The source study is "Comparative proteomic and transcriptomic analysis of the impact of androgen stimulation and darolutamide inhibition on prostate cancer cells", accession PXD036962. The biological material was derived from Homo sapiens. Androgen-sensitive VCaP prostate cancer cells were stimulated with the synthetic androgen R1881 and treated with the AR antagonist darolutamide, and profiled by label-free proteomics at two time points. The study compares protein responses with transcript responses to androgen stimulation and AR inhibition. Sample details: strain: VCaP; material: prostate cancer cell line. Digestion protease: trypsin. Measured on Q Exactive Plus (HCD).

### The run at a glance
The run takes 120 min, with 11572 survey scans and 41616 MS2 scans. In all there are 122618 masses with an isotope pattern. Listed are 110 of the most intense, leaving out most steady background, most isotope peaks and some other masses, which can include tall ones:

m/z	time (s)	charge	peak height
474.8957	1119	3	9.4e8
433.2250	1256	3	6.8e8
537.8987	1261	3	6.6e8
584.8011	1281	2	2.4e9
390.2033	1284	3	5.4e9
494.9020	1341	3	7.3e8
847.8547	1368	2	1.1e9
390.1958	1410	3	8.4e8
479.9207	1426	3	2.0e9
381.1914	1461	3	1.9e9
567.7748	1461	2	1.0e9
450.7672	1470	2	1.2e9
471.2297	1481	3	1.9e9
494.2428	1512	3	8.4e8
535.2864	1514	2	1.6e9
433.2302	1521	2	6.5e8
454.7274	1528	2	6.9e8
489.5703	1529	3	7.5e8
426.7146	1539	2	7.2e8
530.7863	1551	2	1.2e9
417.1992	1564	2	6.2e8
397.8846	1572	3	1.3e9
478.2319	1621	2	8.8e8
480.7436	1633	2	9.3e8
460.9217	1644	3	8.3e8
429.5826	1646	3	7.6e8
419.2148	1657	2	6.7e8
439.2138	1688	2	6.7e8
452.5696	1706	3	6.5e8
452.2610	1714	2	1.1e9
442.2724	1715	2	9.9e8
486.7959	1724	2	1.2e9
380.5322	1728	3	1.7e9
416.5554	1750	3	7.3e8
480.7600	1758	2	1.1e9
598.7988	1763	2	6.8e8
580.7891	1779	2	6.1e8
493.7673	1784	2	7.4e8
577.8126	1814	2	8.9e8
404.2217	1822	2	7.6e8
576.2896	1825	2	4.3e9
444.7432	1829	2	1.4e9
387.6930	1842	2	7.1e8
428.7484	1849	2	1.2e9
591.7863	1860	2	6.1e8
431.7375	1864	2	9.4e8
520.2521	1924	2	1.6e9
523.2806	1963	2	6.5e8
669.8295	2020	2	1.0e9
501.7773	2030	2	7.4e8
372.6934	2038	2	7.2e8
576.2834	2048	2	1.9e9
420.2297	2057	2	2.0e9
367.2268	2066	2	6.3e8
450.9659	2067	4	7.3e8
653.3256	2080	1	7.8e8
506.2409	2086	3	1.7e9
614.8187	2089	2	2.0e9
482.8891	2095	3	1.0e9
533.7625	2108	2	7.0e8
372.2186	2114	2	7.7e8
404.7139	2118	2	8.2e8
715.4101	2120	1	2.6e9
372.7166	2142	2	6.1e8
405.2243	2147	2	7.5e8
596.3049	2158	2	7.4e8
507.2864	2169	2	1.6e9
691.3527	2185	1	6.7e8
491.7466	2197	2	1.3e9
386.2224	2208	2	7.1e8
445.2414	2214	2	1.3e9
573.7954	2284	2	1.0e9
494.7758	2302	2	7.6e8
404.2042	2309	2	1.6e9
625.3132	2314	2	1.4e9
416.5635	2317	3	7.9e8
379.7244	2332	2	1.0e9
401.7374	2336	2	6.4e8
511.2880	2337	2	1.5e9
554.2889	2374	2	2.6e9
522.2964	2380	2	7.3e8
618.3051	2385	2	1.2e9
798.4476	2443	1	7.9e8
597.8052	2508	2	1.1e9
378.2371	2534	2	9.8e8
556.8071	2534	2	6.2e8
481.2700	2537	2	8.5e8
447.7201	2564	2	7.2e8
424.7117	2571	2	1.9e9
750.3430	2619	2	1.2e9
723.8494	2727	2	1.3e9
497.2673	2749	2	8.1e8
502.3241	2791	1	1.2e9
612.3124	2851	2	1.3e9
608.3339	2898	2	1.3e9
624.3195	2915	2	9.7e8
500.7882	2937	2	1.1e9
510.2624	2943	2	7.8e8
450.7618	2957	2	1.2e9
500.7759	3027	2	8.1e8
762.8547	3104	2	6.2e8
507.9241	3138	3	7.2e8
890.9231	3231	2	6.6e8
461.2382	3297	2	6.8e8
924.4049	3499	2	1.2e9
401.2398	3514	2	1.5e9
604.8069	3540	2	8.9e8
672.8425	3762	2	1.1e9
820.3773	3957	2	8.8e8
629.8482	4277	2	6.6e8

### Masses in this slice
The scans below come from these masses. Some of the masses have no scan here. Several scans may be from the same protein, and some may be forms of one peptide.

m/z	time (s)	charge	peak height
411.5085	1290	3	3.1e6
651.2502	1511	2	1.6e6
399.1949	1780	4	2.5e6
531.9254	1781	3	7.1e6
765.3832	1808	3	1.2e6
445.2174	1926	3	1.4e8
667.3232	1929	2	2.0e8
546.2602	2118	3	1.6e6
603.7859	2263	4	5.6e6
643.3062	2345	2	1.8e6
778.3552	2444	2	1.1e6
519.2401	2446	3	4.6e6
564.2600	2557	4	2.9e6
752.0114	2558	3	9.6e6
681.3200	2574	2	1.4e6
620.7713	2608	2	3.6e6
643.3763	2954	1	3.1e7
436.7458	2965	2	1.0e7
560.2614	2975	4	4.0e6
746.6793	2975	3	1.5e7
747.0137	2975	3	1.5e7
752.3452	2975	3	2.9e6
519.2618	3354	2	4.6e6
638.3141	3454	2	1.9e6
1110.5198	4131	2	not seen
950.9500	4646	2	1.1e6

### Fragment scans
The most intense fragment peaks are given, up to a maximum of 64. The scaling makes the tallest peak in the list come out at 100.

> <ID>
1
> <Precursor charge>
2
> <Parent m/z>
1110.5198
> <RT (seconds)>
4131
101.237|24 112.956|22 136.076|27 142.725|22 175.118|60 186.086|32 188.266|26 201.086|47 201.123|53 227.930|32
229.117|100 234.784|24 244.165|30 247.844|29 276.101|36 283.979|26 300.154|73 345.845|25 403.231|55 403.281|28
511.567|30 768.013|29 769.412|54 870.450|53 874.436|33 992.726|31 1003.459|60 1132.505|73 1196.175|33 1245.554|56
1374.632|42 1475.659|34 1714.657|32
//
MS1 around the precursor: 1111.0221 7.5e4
Likeliest peptide: DIALGM[Oxidation]QTEIEEQDDILDR
Confidence: high
Source protein: Synaptosomal-associated protein 29 (SNAP29, O95721)
Ions assigned:
175.118,y(1)
201.123,a(2)
229.117,b(2)
276.101,internal M[Oxidation]Q
300.154,b(3)
403.231,y(3)
1003.459,y(8)
1132.505,y(9)
1374.632,y(11)

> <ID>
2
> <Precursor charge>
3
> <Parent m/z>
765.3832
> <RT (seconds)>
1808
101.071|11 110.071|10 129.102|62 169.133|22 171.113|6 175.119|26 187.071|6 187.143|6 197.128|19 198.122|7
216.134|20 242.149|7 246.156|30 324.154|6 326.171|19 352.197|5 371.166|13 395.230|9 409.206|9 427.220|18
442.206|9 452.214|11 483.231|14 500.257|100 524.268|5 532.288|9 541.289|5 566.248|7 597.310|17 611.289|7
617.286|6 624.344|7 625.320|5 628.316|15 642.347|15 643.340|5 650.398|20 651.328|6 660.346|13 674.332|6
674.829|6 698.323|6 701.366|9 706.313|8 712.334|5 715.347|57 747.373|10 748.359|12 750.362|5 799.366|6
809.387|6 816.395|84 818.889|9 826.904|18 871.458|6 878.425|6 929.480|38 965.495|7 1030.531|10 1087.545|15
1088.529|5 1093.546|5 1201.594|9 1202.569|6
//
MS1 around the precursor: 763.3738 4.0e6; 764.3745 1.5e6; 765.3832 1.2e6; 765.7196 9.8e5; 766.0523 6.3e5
Likeliest peptide: SKPVETPPEQNGTLTSQPNNR
Confidence: fairly high
Source protein: Synaptosomal-associated protein 29 (SNAP29, O95721)
Ions assigned:
101.071,immonium Q
169.133,internal PV-CO
175.119,y(1)
197.128,internal PV
198.122,b(2)-H2O
216.134,b(2)
324.154,internal PPE
326.171,internal PVE
395.230,b(4)-NH3
427.220,internal PVET
452.214,internal PPEQ
483.231,y(4)-NH3
500.257,y(4)
524.268,b(5)-NH3
611.289,y(5)-NH3
625.320,b(6)-NH3
628.316,y(5)
642.347,b(6)
674.332,b(13)-H2O 2+
674.829,b(13)-NH3 2+
698.323,y(6)-NH3
715.347,y(6)
799.366,y(7)-NH3
816.395,y(7)
826.904,y(15) 2+
929.480,y(8)
965.495,b(9)
1030.531,y(9)
1087.545,y(10)
1093.546,b(10)
1201.594,y(11)

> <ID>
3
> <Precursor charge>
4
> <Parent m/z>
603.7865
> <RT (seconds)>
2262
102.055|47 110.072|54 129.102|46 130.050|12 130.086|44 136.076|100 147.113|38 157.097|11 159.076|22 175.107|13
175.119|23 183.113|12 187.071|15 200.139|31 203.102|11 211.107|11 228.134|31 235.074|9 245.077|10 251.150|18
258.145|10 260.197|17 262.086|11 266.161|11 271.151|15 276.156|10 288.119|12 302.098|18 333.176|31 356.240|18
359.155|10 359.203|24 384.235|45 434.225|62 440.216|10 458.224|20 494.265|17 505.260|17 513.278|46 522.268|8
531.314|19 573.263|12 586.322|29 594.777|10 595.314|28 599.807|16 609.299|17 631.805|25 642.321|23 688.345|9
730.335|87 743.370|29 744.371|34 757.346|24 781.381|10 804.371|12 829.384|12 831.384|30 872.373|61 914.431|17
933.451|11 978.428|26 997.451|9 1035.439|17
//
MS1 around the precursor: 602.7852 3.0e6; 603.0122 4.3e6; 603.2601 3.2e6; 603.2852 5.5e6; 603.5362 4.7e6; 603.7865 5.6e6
Likeliest peptide: RNLEEDDYLHKDTGETSM[Oxidation]LK as its M+2 isotope
Confidence: high
Source protein: STEAP1 protein (STEAP1, Q9UHE8)
Ions assigned:
102.055,immonium E
110.072,immonium H
129.102,y(1)-H2O
130.086,y(1)-NH3
136.076,immonium Y
147.113,y(1)
260.197,y(2)
271.151,b(2)
288.119,internal TGE
356.240,a(3)
384.235,b(3)
494.265,y(4)
513.278,b(4)
531.314,y(5)-CH4SO
595.314,y(5)
599.807,y(11)-CH4SO 2+
631.805,y(11) 2+
642.321,b(5)
688.345,y(12) 2+
757.346,b(6)
781.381,y(7)
872.373,b(7)
933.451,y(9)-CH4SO
997.451,y(9)
1035.439,b(8)

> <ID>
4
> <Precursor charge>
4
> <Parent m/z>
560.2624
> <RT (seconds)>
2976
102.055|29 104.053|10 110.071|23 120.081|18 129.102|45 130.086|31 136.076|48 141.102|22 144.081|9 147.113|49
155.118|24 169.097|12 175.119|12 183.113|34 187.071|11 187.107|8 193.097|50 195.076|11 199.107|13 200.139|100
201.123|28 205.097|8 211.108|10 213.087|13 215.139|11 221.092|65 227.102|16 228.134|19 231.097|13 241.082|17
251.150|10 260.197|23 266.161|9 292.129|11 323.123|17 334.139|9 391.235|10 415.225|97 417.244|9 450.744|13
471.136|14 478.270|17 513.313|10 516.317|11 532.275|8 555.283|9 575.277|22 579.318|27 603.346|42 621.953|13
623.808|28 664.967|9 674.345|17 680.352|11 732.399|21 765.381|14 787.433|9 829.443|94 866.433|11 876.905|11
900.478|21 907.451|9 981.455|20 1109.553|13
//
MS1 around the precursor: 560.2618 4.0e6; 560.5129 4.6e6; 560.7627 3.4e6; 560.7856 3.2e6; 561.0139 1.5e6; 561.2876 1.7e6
Likeliest peptide: NLEEDDYLHKDTGETSMLK
Confidence: high
Source protein: STEAP1 protein (STEAP1, Q9UHE8)
Ions assigned:
102.055,immonium E
104.053,immonium M
110.071,immonium H
129.102,y(1)-H2O
130.086,y(1)-NH3
136.076,immonium Y
147.113,y(1)
200.139,a(2)
211.108,b(2)-NH3
228.134,b(2)
260.197,y(2)
391.235,y(3)
478.270,y(4)
555.283,y(10) 2+
579.318,y(5)
623.808,y(11) 2+
680.352,y(12) 2+
765.381,y(7)
866.433,y(8)
876.905,y(15) 2+
981.455,y(9)
1109.553,y(10)
Another precursor seems to contribute: GYAPESVLER, 2+, precursor 560.79. Ions: y(1) 175.119, b(2) 221.092, b(3) 292.129, y(3) 417.244, y(4) 516.317, y(5) 603.346, y(7) 829.443, y(8) 900.478

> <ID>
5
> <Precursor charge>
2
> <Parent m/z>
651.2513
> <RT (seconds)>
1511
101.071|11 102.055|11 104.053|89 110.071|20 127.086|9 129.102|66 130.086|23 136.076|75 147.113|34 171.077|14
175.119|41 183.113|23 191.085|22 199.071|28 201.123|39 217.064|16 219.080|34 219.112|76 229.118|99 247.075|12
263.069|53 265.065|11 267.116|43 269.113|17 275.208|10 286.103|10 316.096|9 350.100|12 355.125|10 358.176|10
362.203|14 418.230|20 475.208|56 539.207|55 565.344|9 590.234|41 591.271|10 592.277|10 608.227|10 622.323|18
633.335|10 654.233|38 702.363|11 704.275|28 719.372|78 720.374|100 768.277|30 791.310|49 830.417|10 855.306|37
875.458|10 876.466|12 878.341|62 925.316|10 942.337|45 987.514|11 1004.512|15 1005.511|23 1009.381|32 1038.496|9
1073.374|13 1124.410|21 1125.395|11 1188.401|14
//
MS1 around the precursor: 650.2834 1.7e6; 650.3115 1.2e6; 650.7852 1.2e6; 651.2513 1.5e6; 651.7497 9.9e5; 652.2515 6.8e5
Likeliest peptide: IDMSSNN[Deamidated]GC[Carbamidomethyl]M[Oxidation]R
Confidence: high
Source protein: Bifunctional glutamate/proline--tRNA ligase (EPRS1, P07814)
Ions assigned:
104.053,immonium M
175.119,y(1)
201.123,a(2)
229.118,b(2)
475.208,y(4)-CH4SO
539.207,y(4)
590.234,y(5)-CH4SO
654.233,y(5)
704.275,y(6)-CH4SO
768.277,y(6)
791.310,y(7)-CH4SO
855.306,y(7)
878.341,y(8)-CH4SO
925.316,y(8)-NH3
942.337,y(8)
1009.381,y(9)-CH4SO
1073.374,y(9)
1124.410,y(10)-CH4SO
1188.401,y(10)

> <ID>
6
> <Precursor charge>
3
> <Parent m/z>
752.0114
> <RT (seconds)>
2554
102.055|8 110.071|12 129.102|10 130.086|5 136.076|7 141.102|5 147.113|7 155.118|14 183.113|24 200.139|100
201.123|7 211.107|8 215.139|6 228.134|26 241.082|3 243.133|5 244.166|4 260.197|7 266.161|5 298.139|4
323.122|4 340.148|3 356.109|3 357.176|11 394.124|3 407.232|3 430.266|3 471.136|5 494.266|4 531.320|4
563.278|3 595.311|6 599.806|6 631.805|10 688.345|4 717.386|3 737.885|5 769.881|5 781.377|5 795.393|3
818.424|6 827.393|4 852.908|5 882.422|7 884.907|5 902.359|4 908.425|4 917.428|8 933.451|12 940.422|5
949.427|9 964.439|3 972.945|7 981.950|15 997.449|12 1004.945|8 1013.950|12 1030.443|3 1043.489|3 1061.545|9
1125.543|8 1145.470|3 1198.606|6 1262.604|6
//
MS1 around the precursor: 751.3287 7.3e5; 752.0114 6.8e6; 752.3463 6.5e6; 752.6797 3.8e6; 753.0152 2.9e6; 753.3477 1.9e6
Against scan 4, this peptide measures about 15.99 Da heavier. Recurring here: scan 4's b(2), y(1) and y(2). Shifted by that mass: scan 4's y(3) to 407.232, y(4) to 494.266, y(5) to 595.311, y(7) to 781.377, y(8) to 882.422.
Likeliest peptide: NLEEDDYLHKDTGETSM[Oxidation]LK
Confidence: high
Source protein: STEAP1 protein (STEAP1, Q9UHE8)
Ions assigned:
102.055,immonium E
110.071,immonium H
129.102,y(1)-H2O
130.086,y(1)-NH3
136.076,immonium Y
147.113,y(1)
200.139,a(2)
211.107,b(2)-NH3
215.139,internal LE-CO
228.134,b(2)
243.133,internal LE
260.197,y(2)
266.161,internal HK
340.148,b(3)-NH3
357.176,b(3)
394.124,internal DDY
407.232,y(3)
430.266,y(4)-CH4SO
494.266,y(4)
563.278,y(10) 2+
595.311,y(5)
599.806,y(11)-CH4SO 2+
631.805,y(11) 2+
688.345,y(12) 2+
737.885,y(13)-CH4SO 2+
769.881,y(13) 2+
781.377,y(7)
795.393,y(14)-CH4SO 2+
818.424,y(8)-CH4SO
827.393,y(14) 2+
852.908,y(15)-CH4SO 2+
882.422,y(8)
884.907,y(15) 2+
917.428,y(16)-CH4SO 2+
933.451,y(9)-CH4SO
940.422,y(16)-H2O 2+
949.427,y(16) 2+
981.950,y(17)-CH4SO 2+
997.449,y(9)
1004.945,y(17)-H2O 2+
1013.950,y(17) 2+
1061.545,y(10)-CH4SO
1125.543,y(10)
1198.606,y(11)-CH4SO
1262.604,y(11)

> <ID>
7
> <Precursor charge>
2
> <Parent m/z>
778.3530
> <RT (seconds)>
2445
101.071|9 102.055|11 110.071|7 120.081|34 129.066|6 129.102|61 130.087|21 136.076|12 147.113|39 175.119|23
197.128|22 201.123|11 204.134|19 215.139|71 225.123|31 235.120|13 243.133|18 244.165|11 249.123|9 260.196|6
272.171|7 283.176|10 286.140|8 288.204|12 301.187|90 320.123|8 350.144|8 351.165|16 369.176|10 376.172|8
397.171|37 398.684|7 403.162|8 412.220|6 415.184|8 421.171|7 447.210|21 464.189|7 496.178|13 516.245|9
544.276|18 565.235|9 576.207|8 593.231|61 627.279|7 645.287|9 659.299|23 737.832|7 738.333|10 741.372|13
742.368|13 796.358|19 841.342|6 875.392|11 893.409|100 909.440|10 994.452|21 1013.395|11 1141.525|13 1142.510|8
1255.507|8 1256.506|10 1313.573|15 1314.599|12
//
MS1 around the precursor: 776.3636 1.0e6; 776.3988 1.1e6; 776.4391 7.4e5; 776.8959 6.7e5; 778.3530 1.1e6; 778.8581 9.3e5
Likeliest peptide: ELGDFTPHDNEPGK
Confidence: high
Source protein: PAX3- and PAX7-binding protein 1 (PAXBP1, Q9Y5B6)
Ions assigned:
102.055,a(1)
110.071,immonium H
120.081,immonium F
129.102,y(1)-H2O
130.087,y(1)-NH3
147.113,y(1)
204.134,y(2)
215.139,a(2)
225.123,b(2)-H2O
235.120,internal PH
243.133,b(2)
249.123,internal FT
283.176,y(3)-H2O
286.140,internal LGD
301.187,y(3)
320.123,internal GDF
350.144,internal PHD
397.171,b(4)-H2O
398.684,y(7) 2+
412.220,y(4)-H2O
415.184,b(4)
421.171,internal GDFT
447.210,y(8) 2+
464.189,internal PHDN
496.178,internal HDNE
544.276,y(5)
593.231,internal PHDNE
645.287,b(6)-H2O
659.299,y(6)
796.358,y(7)
875.392,y(8)-H2O
893.409,y(8)
994.452,y(9)
1141.525,y(10)
1313.573,y(12)

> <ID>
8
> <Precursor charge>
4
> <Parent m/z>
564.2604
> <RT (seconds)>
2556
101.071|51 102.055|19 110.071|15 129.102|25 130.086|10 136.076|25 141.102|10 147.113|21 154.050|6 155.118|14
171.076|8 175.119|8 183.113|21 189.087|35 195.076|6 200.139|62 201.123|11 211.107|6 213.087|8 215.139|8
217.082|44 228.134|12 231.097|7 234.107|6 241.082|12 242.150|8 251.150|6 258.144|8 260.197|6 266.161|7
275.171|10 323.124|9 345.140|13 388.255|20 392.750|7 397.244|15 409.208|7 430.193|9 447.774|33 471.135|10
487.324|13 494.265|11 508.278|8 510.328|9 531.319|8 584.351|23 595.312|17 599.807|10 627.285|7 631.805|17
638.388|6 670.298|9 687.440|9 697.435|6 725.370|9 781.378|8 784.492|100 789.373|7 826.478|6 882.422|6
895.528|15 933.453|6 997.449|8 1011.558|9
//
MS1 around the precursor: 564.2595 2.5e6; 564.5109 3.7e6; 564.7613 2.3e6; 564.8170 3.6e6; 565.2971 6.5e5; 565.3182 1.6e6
The same neutral mass as scan 6, at another charge and at about the same time. Recurring here: scan 6's y(1), y(2), y(4), y(5), y(7), y(8), y(9) and y(11) 2+.
Likeliest peptide: NLEEDDYLHKDTGETSM[Oxidation]LK
Confidence: high
Source protein: STEAP1 protein (STEAP1, Q9UHE8)
Ions assigned:
102.055,immonium E
110.071,immonium H
129.102,y(1)-H2O
130.086,y(1)-NH3
136.076,immonium Y
147.113,y(1)
200.139,a(2)
211.107,b(2)-NH3
228.134,b(2)
260.197,y(2)
494.265,y(4)
595.312,y(5)
599.807,y(11)-CH4SO 2+
631.805,y(11) 2+
781.378,y(7)
882.422,y(8)
933.453,y(9)-CH4SO
997.449,y(9)

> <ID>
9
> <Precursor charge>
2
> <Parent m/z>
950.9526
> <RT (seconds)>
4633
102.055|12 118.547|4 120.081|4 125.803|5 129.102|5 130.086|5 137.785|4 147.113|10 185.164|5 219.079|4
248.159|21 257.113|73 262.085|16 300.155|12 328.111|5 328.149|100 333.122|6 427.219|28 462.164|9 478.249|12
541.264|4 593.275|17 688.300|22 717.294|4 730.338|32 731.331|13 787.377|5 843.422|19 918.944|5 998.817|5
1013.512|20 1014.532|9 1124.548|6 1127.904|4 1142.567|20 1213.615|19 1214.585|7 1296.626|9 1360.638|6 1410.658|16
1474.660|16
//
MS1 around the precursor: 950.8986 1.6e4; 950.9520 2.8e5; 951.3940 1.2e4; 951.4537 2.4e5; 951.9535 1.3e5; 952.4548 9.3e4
Likeliest peptide: [Formyl]-VEAVNM[Oxidation]AEGIIHDTETK
Confidence: fairly high
Source protein: Stress-70 protein, mitochondrial (HSPA9, P38646)
Ions assigned:
102.055,immonium E
129.102,y(1)-H2O
130.086,y(1)-NH3
147.113,y(1)
219.079,internal M[Oxidation]A
248.159,y(2)
257.113,b(2)
262.085,internal NM[Oxidation]
300.155,a(3)
328.149,b(3)
333.122,internal NM[Oxidation]A
427.219,b(4)
462.164,internal NM[Oxidation]AE
478.249,y(4)
541.264,b(5)
593.275,y(5)
688.300,b(6)
730.338,y(6)
787.377,y(14) 2+
843.422,y(7)
1013.512,y(9)
1124.548,y(10)-H2O
1142.567,y(10)
1213.615,y(11)
1360.638,y(12)
1474.660,y(13)

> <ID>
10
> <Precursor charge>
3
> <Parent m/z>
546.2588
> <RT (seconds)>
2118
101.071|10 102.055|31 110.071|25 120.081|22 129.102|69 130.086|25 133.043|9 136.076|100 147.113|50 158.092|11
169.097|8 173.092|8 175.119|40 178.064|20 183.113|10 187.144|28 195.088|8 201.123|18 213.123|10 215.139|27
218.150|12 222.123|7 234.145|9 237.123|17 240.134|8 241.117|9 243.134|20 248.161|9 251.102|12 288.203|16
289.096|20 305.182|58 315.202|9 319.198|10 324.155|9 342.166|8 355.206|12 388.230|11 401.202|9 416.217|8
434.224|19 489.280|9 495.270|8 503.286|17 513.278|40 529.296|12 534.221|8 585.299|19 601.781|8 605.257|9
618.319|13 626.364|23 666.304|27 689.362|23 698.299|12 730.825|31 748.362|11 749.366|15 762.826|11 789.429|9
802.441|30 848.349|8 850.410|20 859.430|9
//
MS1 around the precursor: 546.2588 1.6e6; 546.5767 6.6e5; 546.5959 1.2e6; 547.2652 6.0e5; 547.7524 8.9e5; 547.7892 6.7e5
Likeliest peptide: [Formyl]-M[Oxidation]KETAENYLGHTAK
Confidence: fairly high
Source protein: Stress-70 protein, mitochondrial (HSPA9, P38646)
Ions assigned:
102.055,immonium E
110.071,immonium H
129.102,y(1)-H2O
130.086,y(1)-NH3
136.076,immonium Y
147.113,y(1)
201.123,y(2)-NH3
218.150,y(2)
240.134,b(2)-CH4SO
319.198,y(3)
495.270,y(5)-H2O
513.278,y(5)
534.221,b(4)
605.257,b(5)
626.364,y(6)
789.429,y(7)
848.349,b(7)

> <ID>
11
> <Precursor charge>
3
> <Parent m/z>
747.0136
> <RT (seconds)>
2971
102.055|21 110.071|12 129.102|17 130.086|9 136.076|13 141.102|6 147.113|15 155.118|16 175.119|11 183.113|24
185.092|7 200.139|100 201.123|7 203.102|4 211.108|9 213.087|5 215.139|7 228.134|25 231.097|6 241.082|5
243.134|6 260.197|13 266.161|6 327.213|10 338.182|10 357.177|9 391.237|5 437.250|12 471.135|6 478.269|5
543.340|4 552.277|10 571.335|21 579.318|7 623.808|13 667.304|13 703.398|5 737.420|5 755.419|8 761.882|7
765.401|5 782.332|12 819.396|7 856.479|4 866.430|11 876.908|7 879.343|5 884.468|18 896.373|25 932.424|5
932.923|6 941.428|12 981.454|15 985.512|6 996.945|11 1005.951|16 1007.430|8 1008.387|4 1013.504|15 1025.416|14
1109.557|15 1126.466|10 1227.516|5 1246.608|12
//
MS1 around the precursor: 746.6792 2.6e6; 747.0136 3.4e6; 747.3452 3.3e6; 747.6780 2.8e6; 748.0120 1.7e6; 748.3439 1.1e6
Likeliest peptide: NLEEDDYLHKDTGETSMLK as its M+1 isotope
Confidence: high
Source protein: STEAP1 protein (STEAP1, Q9UHE8)
Ions assigned:
102.055,immonium E
110.071,immonium H
129.102,y(1)-H2O
130.086,y(1)-NH3
136.076,immonium Y
147.113,y(1)
200.139,a(2)
203.102,internal ET-CO
211.108,b(2)-NH3
213.087,internal ET-H2O
215.139,internal LE-CO
228.134,b(2)
231.097,internal ET
243.134,internal LE
260.197,y(2)
266.161,internal HK
357.177,b(3)
391.237,y(3)
478.269,y(4)
579.318,y(5)
623.808,y(11) 2+
761.882,y(13) 2+
819.396,y(14) 2+
866.430,y(8)
876.908,y(15) 2+
879.343,b(7)
932.424,y(16)-H2O 2+
932.923,y(16)-NH3 2+
941.428,y(16) 2+
981.454,y(9)
996.945,y(17)-H2O 2+
1005.951,y(17) 2+
1109.557,y(10)
1246.608,y(11)

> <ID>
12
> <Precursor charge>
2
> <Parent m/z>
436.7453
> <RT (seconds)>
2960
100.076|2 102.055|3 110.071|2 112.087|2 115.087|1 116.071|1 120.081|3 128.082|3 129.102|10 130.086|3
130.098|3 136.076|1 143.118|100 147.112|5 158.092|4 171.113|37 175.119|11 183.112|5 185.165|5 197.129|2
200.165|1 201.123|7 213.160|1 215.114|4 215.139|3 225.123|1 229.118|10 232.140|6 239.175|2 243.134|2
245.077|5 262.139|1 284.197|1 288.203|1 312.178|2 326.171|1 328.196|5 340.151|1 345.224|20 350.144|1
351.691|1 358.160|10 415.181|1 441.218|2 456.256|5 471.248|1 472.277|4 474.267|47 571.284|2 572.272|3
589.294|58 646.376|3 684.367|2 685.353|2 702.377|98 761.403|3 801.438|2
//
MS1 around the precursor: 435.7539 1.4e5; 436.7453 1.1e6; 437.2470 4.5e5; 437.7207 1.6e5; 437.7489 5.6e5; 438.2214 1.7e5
Likeliest peptide: AVLDELGR
Confidence: high
Source protein: Endoribonuclease YbeY (YBEY, P58557)
Ions assigned:
102.055,immonium E
112.087,immonium R-NH3
143.118,a(2)
158.092,y(1)-NH3
171.113,b(2)
175.119,y(1)
185.165,internal VL-CO
201.123,internal LD-CO
213.160,internal VL
215.114,y(2)-NH3
215.139,internal EL-CO
225.123,internal EL-H2O
229.118,internal LD
232.140,y(2)
243.134,internal EL
245.077,internal DE
284.197,b(3)
328.196,y(3)-NH3
340.151,internal LDE-H2O
345.224,y(3)
351.691,y(6) 2+
358.160,internal LDE
415.181,internal DELG
456.256,y(4)-H2O
471.248,internal LDEL
474.267,y(4)
571.284,y(5)-H2O
572.272,y(5)-NH3
589.294,y(5)
684.367,y(6)-H2O
685.353,y(6)-NH3
702.377,y(6)
801.438,y(7)

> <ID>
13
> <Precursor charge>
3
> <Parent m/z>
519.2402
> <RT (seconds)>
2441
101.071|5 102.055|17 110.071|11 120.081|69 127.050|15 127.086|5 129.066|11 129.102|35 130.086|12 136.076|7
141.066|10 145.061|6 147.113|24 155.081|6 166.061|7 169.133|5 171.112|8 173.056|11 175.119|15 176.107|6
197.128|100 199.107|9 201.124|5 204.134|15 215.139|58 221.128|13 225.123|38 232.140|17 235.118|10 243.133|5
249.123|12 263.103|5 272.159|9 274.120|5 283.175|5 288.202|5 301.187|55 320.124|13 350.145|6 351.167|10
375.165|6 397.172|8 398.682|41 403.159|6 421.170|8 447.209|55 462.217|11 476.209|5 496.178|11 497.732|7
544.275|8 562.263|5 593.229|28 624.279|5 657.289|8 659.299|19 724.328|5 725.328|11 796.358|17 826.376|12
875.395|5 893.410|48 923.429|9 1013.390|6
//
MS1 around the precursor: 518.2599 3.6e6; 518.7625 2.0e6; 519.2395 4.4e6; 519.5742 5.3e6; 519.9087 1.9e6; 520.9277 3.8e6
Same neutral mass as scan 7, in a different charge state and at about the same time. The peaks in common include that scan's y(2), y(3), y(5), y(6), y(7), y(7) 2+, y(8) and y(8) 2+.
Likeliest peptide: ELGDFTPHDNEPGK
Confidence: high
Source protein: PAX3- and PAX7-binding protein 1 (PAXBP1, Q9Y5B6)
Ions assigned:
102.055,a(1)
110.071,immonium H
120.081,immonium F
127.086,internal PG-CO
129.102,y(1)-H2O
130.086,y(1)-NH3
145.061,internal GD-CO
147.113,y(1)
155.081,internal PG
171.112,internal LG
173.056,internal GD
199.107,internal TP
204.134,y(2)
215.139,a(2)
221.128,internal FT-CO
225.123,b(2)-H2O
235.118,internal PH
243.133,b(2)
249.123,internal FT
263.103,internal DF
272.159,a(3)
283.175,y(3)-H2O
301.187,y(3)
320.124,internal GDF
350.145,internal PHD
397.172,b(4)-H2O
398.682,y(7) 2+
421.170,internal GDFT
447.209,y(8) 2+
496.178,internal HDNE
497.732,y(9) 2+
544.275,y(5)
562.263,y(10)-H2O 2+
593.229,internal PHDNE
657.289,y(12) 2+
659.299,y(6)
796.358,y(7)
875.395,y(8)-H2O
893.410,y(8)

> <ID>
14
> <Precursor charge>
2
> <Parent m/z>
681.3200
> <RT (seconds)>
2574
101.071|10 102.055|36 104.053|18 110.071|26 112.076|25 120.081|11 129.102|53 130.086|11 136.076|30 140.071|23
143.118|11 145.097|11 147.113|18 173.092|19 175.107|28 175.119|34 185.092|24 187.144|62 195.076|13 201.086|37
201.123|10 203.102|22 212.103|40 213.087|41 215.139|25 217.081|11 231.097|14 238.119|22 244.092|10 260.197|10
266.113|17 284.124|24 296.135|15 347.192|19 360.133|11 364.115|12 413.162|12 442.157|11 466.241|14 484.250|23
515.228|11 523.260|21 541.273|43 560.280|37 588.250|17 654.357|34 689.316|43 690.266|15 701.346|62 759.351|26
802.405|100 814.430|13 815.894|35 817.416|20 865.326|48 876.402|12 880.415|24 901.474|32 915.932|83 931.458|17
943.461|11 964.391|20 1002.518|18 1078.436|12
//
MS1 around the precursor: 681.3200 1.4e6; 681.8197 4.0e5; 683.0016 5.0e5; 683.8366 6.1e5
Likeliest peptide: ETAENYLGHT[Formyl]AK
Confidence: fairly high
Source protein: Stress-70 protein, mitochondrial (HSPA9, P38646)
Ions assigned:
102.055,a(1)
110.071,immonium H
129.102,y(1)-H2O
130.086,y(1)-NH3
136.076,immonium Y
147.113,y(1)
201.123,y(2)-NH3
203.102,a(2)
213.087,b(2)-H2O
231.097,b(2)
284.124,b(3)-H2O
347.192,y(3)
413.162,b(4)-H2O
466.241,y(8) 2+
484.250,y(4)
523.260,y(5)-H2O
541.273,y(5)
654.357,y(6)
690.266,b(6)-H2O
817.416,y(7)
931.458,y(8)

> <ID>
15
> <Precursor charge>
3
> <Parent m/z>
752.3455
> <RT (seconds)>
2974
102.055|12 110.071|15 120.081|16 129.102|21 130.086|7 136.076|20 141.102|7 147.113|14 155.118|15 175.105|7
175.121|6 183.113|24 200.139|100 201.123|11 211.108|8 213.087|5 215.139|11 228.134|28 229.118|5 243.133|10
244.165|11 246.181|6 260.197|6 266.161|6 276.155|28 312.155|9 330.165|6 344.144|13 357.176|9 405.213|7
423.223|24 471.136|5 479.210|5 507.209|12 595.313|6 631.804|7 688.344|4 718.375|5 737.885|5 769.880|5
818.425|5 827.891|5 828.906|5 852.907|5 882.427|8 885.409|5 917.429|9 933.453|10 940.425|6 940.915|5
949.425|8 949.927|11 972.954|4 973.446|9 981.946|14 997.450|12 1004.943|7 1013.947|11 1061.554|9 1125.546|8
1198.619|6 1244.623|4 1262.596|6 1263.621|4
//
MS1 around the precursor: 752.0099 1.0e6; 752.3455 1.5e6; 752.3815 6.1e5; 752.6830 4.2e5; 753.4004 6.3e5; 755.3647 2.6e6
Likeliest peptide: NLEEDDYLHKDTGETSM[Oxidation]LK as its M+1 isotope
Confidence: high
Source protein: STEAP1 protein (STEAP1, Q9UHE8)
Ions assigned:
102.055,immonium E
110.071,immonium H
129.102,y(1)-H2O
130.086,y(1)-NH3
136.076,immonium Y
147.113,y(1)
200.139,a(2)
211.108,b(2)-NH3
215.139,internal LE-CO
228.134,b(2)
243.133,internal LE
260.197,y(2)
266.161,internal HK
357.176,b(3)
507.209,internal DDYL
595.313,y(5)
631.804,y(11) 2+
688.344,y(12) 2+
769.880,y(13) 2+
818.425,y(8)-CH4SO
882.427,y(8)
917.429,y(16)-CH4SO 2+
933.453,y(9)-CH4SO
940.425,y(16)-H2O 2+
940.915,y(16)-NH3 2+
949.425,y(16) 2+
949.927,y(16) 2+ iso1
981.946,y(17)-CH4SO 2+
997.450,y(9)
1004.943,y(17)-H2O 2+
1013.947,y(17) 2+
1125.546,y(10)
1262.596,y(11)

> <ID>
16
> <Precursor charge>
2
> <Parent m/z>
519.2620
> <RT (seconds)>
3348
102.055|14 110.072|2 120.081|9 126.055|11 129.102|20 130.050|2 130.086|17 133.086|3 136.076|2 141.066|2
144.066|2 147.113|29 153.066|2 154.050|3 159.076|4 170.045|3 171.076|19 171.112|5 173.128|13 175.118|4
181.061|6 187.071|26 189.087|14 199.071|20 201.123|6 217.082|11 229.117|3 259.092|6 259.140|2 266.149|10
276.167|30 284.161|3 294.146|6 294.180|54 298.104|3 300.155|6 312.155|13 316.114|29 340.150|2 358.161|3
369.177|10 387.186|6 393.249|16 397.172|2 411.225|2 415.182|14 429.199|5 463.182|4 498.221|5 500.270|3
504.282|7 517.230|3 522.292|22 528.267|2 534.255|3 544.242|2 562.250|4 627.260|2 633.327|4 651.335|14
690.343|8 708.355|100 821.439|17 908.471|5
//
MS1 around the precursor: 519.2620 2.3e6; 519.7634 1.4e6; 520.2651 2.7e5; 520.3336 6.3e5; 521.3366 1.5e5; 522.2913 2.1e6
Likeliest peptide: ESLGEEVFK
Confidence: high
Source protein: Guanylate cyclase soluble subunit alpha-1 (GUCY1A1, Q02108)
Ions assigned:
102.055,a(1)
120.081,immonium F
129.102,y(1)-H2O
130.086,y(1)-NH3
147.113,y(1)
159.076,internal GE-CO
171.112,internal LG
173.128,internal SL-CO
187.071,internal GE
189.087,a(2)
199.071,b(2)-H2O
201.123,internal SL
217.082,b(2)
229.117,internal EV
259.092,internal EE
294.180,y(2)
298.104,internal GEE-H2O
300.155,internal LGE
312.155,b(3)-H2O
316.114,internal GEE
340.150,internal EEV-H2O
358.161,internal EEV
369.177,b(4)-H2O
387.186,b(4)
393.249,y(3)
411.225,y(7) 2+
415.182,internal GEEV
429.199,internal LGEE
498.221,b(5)-H2O
504.282,y(4)-H2O
522.292,y(4)
627.260,b(6)-H2O
633.327,y(5)-H2O
651.335,y(5)
690.343,y(6)-H2O
708.355,y(6)
821.439,y(7)
908.471,y(8)

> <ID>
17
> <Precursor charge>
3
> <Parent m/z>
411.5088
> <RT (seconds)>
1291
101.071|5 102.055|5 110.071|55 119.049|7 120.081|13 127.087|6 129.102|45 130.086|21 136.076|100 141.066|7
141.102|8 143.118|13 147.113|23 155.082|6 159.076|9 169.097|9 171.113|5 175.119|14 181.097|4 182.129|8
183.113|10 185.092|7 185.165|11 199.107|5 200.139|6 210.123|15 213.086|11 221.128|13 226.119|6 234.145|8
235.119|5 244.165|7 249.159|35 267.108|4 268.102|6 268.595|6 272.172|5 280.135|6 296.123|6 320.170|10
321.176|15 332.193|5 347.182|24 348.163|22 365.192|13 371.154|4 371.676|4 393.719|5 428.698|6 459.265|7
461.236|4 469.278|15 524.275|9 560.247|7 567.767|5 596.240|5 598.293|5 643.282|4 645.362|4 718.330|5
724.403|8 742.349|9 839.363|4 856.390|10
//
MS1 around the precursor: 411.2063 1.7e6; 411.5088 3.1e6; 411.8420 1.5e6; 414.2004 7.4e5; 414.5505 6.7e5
Likeliest peptide: unassigned
Several fragments fit a peptide of similar m/z: YIVNGSHEANK, 3+, precursor 411.21. Ions: y(1) 147.113, y(3) 332.193, y(4) 461.236, y(5) 598.293, y(7) 742.349, y(8) 856.390

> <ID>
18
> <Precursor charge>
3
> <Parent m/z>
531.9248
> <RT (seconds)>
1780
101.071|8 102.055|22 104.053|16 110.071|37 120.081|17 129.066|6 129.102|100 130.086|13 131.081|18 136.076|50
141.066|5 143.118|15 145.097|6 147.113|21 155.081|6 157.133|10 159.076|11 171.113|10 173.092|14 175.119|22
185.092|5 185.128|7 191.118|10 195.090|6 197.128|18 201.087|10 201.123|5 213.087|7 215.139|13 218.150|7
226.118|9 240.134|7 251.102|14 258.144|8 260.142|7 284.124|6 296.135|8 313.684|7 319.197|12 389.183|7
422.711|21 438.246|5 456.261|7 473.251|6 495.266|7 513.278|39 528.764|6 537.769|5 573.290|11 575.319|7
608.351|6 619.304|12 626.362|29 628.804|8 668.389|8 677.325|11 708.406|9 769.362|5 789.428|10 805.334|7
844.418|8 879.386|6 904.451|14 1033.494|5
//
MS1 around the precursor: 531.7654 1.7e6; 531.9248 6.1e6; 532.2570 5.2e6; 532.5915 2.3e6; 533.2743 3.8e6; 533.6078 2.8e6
Compared with scan 10, the neutral mass is about 43.00 Da lighter. The peaks in common include scan 10's y(1), y(2), y(3), y(5), y(6) and y(7). Shifted by that mass: scan 10's b(7) to 805.334.
Likeliest peptide: MKETAEN[Deamidated]YLGHTAK
Confidence: high
Source protein: Stress-70 protein, mitochondrial (HSPA9, P38646)
Ions assigned:
102.055,immonium E
104.053,immonium M
110.071,immonium H
129.102,y(1)-H2O
130.086,y(1)-NH3
136.076,immonium Y
147.113,y(1)
201.123,y(2)-NH3
218.150,y(2)
260.142,b(2)
296.135,internal GHT
313.684,y(6) 2+
319.197,y(3)
389.183,b(3)
438.246,y(4)-H2O
456.261,y(4)
495.266,y(5)-H2O
513.278,y(5)
608.351,y(6)-H2O
626.362,y(6)
789.428,y(7)
805.334,b(7)
904.451,y(8)
1033.494,y(9)

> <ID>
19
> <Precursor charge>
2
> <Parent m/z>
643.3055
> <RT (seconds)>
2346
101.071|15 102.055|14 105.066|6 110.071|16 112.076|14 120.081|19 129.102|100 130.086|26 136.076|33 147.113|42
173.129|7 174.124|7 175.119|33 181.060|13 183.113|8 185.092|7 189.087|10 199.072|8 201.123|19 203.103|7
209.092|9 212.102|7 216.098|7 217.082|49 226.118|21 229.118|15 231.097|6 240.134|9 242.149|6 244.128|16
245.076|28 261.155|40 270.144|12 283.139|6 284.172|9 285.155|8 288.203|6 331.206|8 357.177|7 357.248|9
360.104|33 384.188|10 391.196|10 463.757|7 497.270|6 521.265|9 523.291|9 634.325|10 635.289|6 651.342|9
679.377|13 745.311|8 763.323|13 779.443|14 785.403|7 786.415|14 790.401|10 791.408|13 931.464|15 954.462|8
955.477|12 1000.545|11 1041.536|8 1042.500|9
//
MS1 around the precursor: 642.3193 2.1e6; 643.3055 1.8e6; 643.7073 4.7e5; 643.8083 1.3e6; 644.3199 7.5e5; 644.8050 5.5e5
Likeliest peptide: DEDFKQYVNK
Confidence: high
Source protein: Bifunctional glutamate/proline--tRNA ligase (EPRS1, P07814)
Ions assigned:
101.071,immonium Q
102.055,immonium E
120.081,immonium F
129.102,y(1)-H2O
130.086,y(1)-NH3
136.076,immonium Y
147.113,y(1)
217.082,a(2)
244.128,y(2)-NH3
245.076,b(2)
261.155,y(2)
360.104,b(3)
391.196,internal DFK
463.757,y(7) 2+
521.265,y(8) 2+
523.291,y(4)
634.325,y(5)-NH3
651.342,y(5)
745.311,b(6)-H2O
763.323,b(6)
779.443,y(6)
1041.536,y(8)

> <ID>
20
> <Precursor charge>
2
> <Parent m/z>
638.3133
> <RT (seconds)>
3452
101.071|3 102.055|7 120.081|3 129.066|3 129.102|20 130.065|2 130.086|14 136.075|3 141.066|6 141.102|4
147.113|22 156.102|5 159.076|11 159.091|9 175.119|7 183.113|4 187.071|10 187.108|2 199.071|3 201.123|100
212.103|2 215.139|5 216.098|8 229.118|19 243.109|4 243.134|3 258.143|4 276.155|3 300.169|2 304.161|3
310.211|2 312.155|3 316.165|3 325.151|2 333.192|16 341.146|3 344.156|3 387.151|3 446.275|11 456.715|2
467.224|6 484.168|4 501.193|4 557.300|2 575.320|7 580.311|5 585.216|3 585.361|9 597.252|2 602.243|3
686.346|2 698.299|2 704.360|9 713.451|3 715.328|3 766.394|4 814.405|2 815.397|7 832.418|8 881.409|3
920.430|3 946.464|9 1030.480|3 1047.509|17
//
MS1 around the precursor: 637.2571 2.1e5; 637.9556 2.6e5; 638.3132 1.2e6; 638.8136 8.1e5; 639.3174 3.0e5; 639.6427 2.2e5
Likeliest peptide: DITNQEELWK
Confidence: medium
Other possibilities: DITNQEEIWK [very low]
Leucine and isoleucine cannot be told apart here.
Source protein: STEAP1 protein (STEAP1, Q9UHE8) (or a close relative)
Ions assigned for the first candidate:
101.071,immonium Q
102.055,immonium E
129.102,y(1)-H2O
130.086,y(1)-NH3
147.113,y(1)
159.091,immonium W
201.123,a(2)
215.139,internal IT
216.098,internal TN
229.118,b(2)
243.109,internal NQ
243.134,internal EL
300.169,internal LW
312.155,b(3)-H2O
316.165,y(2)-NH3
333.192,y(2)
344.156,internal TNQ
387.151,internal QEE
446.275,y(3)
501.193,internal NQEE
575.320,y(4)
686.346,y(5)-H2O
704.360,y(5)
814.405,y(6)-H2O
815.397,y(6)-NH3
832.418,y(6)
946.464,y(7)
1030.480,y(8)-NH3
1047.509,y(8)

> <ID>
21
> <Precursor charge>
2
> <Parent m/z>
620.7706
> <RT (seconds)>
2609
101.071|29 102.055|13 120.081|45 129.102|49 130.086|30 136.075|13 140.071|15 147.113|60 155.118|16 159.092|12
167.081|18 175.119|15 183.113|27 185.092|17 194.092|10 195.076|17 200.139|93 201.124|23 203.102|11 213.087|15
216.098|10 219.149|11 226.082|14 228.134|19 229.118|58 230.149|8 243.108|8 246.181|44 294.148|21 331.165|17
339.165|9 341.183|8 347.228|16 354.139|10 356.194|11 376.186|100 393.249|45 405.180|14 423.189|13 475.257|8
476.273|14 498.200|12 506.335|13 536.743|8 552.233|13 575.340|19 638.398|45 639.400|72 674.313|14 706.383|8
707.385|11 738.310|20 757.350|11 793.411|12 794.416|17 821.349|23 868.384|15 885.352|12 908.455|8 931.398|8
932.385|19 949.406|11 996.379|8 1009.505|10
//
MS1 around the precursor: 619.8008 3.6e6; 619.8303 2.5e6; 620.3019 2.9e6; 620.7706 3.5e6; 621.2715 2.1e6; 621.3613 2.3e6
Likeliest peptide: NLQM[Oxidation]WEEM[Oxidation]K
Confidence: high
Source protein: Bifunctional glutamate/proline--tRNA ligase (EPRS1, P07814)
Ions assigned:
101.071,immonium Q
102.055,immonium E
129.102,y(1)-H2O
130.086,y(1)-NH3
147.113,y(1)
159.092,immonium W
200.139,a(2)
228.134,b(2)
230.149,y(2)-CH4SO
294.148,y(2)
339.165,b(3)-NH3
356.194,b(3)
405.180,y(3)-H2O
423.189,y(3)
498.200,y(7)-H2O 2+
552.233,y(4)
674.313,y(5)-CH4SO
738.310,y(5)
821.349,y(6)-CH4SO
885.352,y(6)
949.406,y(7)-CH4SO
996.379,y(7)-NH3

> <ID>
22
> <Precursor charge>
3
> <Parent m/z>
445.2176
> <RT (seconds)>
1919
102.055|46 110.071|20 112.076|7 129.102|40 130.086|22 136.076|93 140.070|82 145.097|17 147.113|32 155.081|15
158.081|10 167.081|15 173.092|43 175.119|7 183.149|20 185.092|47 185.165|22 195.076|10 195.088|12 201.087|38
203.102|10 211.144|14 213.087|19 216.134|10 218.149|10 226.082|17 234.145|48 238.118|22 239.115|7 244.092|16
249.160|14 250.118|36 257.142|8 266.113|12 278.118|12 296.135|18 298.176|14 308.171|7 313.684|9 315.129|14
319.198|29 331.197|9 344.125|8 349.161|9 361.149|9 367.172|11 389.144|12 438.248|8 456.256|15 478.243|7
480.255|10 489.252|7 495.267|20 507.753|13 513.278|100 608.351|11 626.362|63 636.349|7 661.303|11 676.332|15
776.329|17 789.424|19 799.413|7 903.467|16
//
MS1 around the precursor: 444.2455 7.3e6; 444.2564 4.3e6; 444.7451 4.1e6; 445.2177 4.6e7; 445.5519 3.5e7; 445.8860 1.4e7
Compared with scan 14, this peptide measures about 27.99 Da lighter. The peaks in common include scan 14's y(1). Shifted by that mass: scan 14's y(3) to 319.198, y(4) to 456.256, y(5) to 513.278, y(6) to 626.362, y(7) to 789.424.
Likeliest peptide: ETAENYLGHTAK
Confidence: high
Source protein: Stress-70 protein, mitochondrial (HSPA9, P38646)
Ions assigned:
102.055,a(1)
110.071,immonium H
129.102,y(1)-H2O
130.086,y(1)-NH3
136.076,immonium Y
145.097,internal TA-CO
147.113,y(1)
155.081,internal TA-H2O
173.092,internal TA
195.088,internal GH
201.087,internal AE
203.102,a(2)
213.087,b(2)-H2O
218.149,y(2)
226.082,internal EN-H2O
239.115,internal HT
244.092,internal EN
257.142,y(5) 2+
296.135,internal GHT
308.171,internal LGH
313.684,y(6) 2+
315.129,internal AEN
319.198,y(3)
367.172,internal GHTA
438.248,y(4)-H2O
456.256,y(4)
495.267,y(5)-H2O
507.753,y(9)-H2O 2+
513.278,y(5)
608.351,y(6)-H2O
626.362,y(6)
789.424,y(7)
903.467,y(8)

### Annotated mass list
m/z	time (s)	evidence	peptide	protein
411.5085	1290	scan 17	no label	-
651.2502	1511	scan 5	IDMSSNN[Deamidated]GC[Carbamidomethyl]M[Oxidation]R	EPRS1
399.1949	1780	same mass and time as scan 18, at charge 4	MKETAEN[Deamidated]YLGHTAK	HSPA9
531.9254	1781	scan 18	MKETAEN[Deamidated]YLGHTAK	HSPA9
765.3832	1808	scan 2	SKPVETPPEQNGTLTSQPNNR	SNAP29
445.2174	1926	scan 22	ETAENYLGHTAK	HSPA9
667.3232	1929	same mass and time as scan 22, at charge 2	ETAENYLGHTAK	HSPA9
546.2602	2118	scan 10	[Formyl]-M[Oxidation]KETAENYLGHTAK	HSPA9
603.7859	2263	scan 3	RNLEEDDYLHKDTGETSM[Oxidation]LK as its M+2 isotope	STEAP1
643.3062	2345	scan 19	DEDFKQYVNK	EPRS1
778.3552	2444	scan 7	ELGDFTPHDNEPGK	PAXBP1
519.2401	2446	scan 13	ELGDFTPHDNEPGK	PAXBP1
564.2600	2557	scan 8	NLEEDDYLHKDTGETSM[Oxidation]LK	STEAP1
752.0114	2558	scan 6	NLEEDDYLHKDTGETSM[Oxidation]LK	STEAP1
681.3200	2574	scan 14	ETAENYLGHT[Formyl]AK	HSPA9
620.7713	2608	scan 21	NLQM[Oxidation]WEEM[Oxidation]K	EPRS1
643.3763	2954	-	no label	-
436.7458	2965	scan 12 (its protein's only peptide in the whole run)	AVLDELGR	YBEY (rests on one peptide)
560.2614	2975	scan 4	NLEEDDYLHKDTGETSMLK	STEAP1
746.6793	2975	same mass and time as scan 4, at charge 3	NLEEDDYLHKDTGETSMLK	STEAP1
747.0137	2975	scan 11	NLEEDDYLHKDTGETSMLK as its M+1 isotope	STEAP1
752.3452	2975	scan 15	NLEEDDYLHKDTGETSM[Oxidation]LK as its M+1 isotope	STEAP1
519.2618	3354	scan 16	ESLGEEVFK	GUCY1A1
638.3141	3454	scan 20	DITNQEELWK (I or L uncertain)	STEAP1 (or a close relative)
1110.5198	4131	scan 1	DIALGM[Oxidation]QTEIEEQDDILDR	SNAP29
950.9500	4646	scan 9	[Formyl]-VEAVNM[Oxidation]AEGIIHDTETK	HSPA9

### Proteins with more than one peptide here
- Scans 1 and 2: 2 peptides of Synaptosomal-associated protein 29 (SNAP29, O95721). These scans cover residues 125-145 and 218-236 of its 258 residues.
- Scans 3, 4, 6, 8, 11, 15 and 20: 3 peptides of STEAP1 protein (STEAP1, Q9UHE8). These scans cover residues 6-15 and 20-39 of its 339 residues. 1 of the peptides could also come from a close relative.
- Scans 5, 19 and 21: 3 peptides of Bifunctional glutamate/proline--tRNA ligase (EPRS1, P07814). These scans cover residues 319-327, 342-352 and 638-647 of its 1512 residues.
- Scans 9, 10, 14, 18 and 22: 3 peptides of Stress-70 protein, mitochondrial (HSPA9, P38646). These scans cover residues 174-187 and 579-595 of its 679 residues.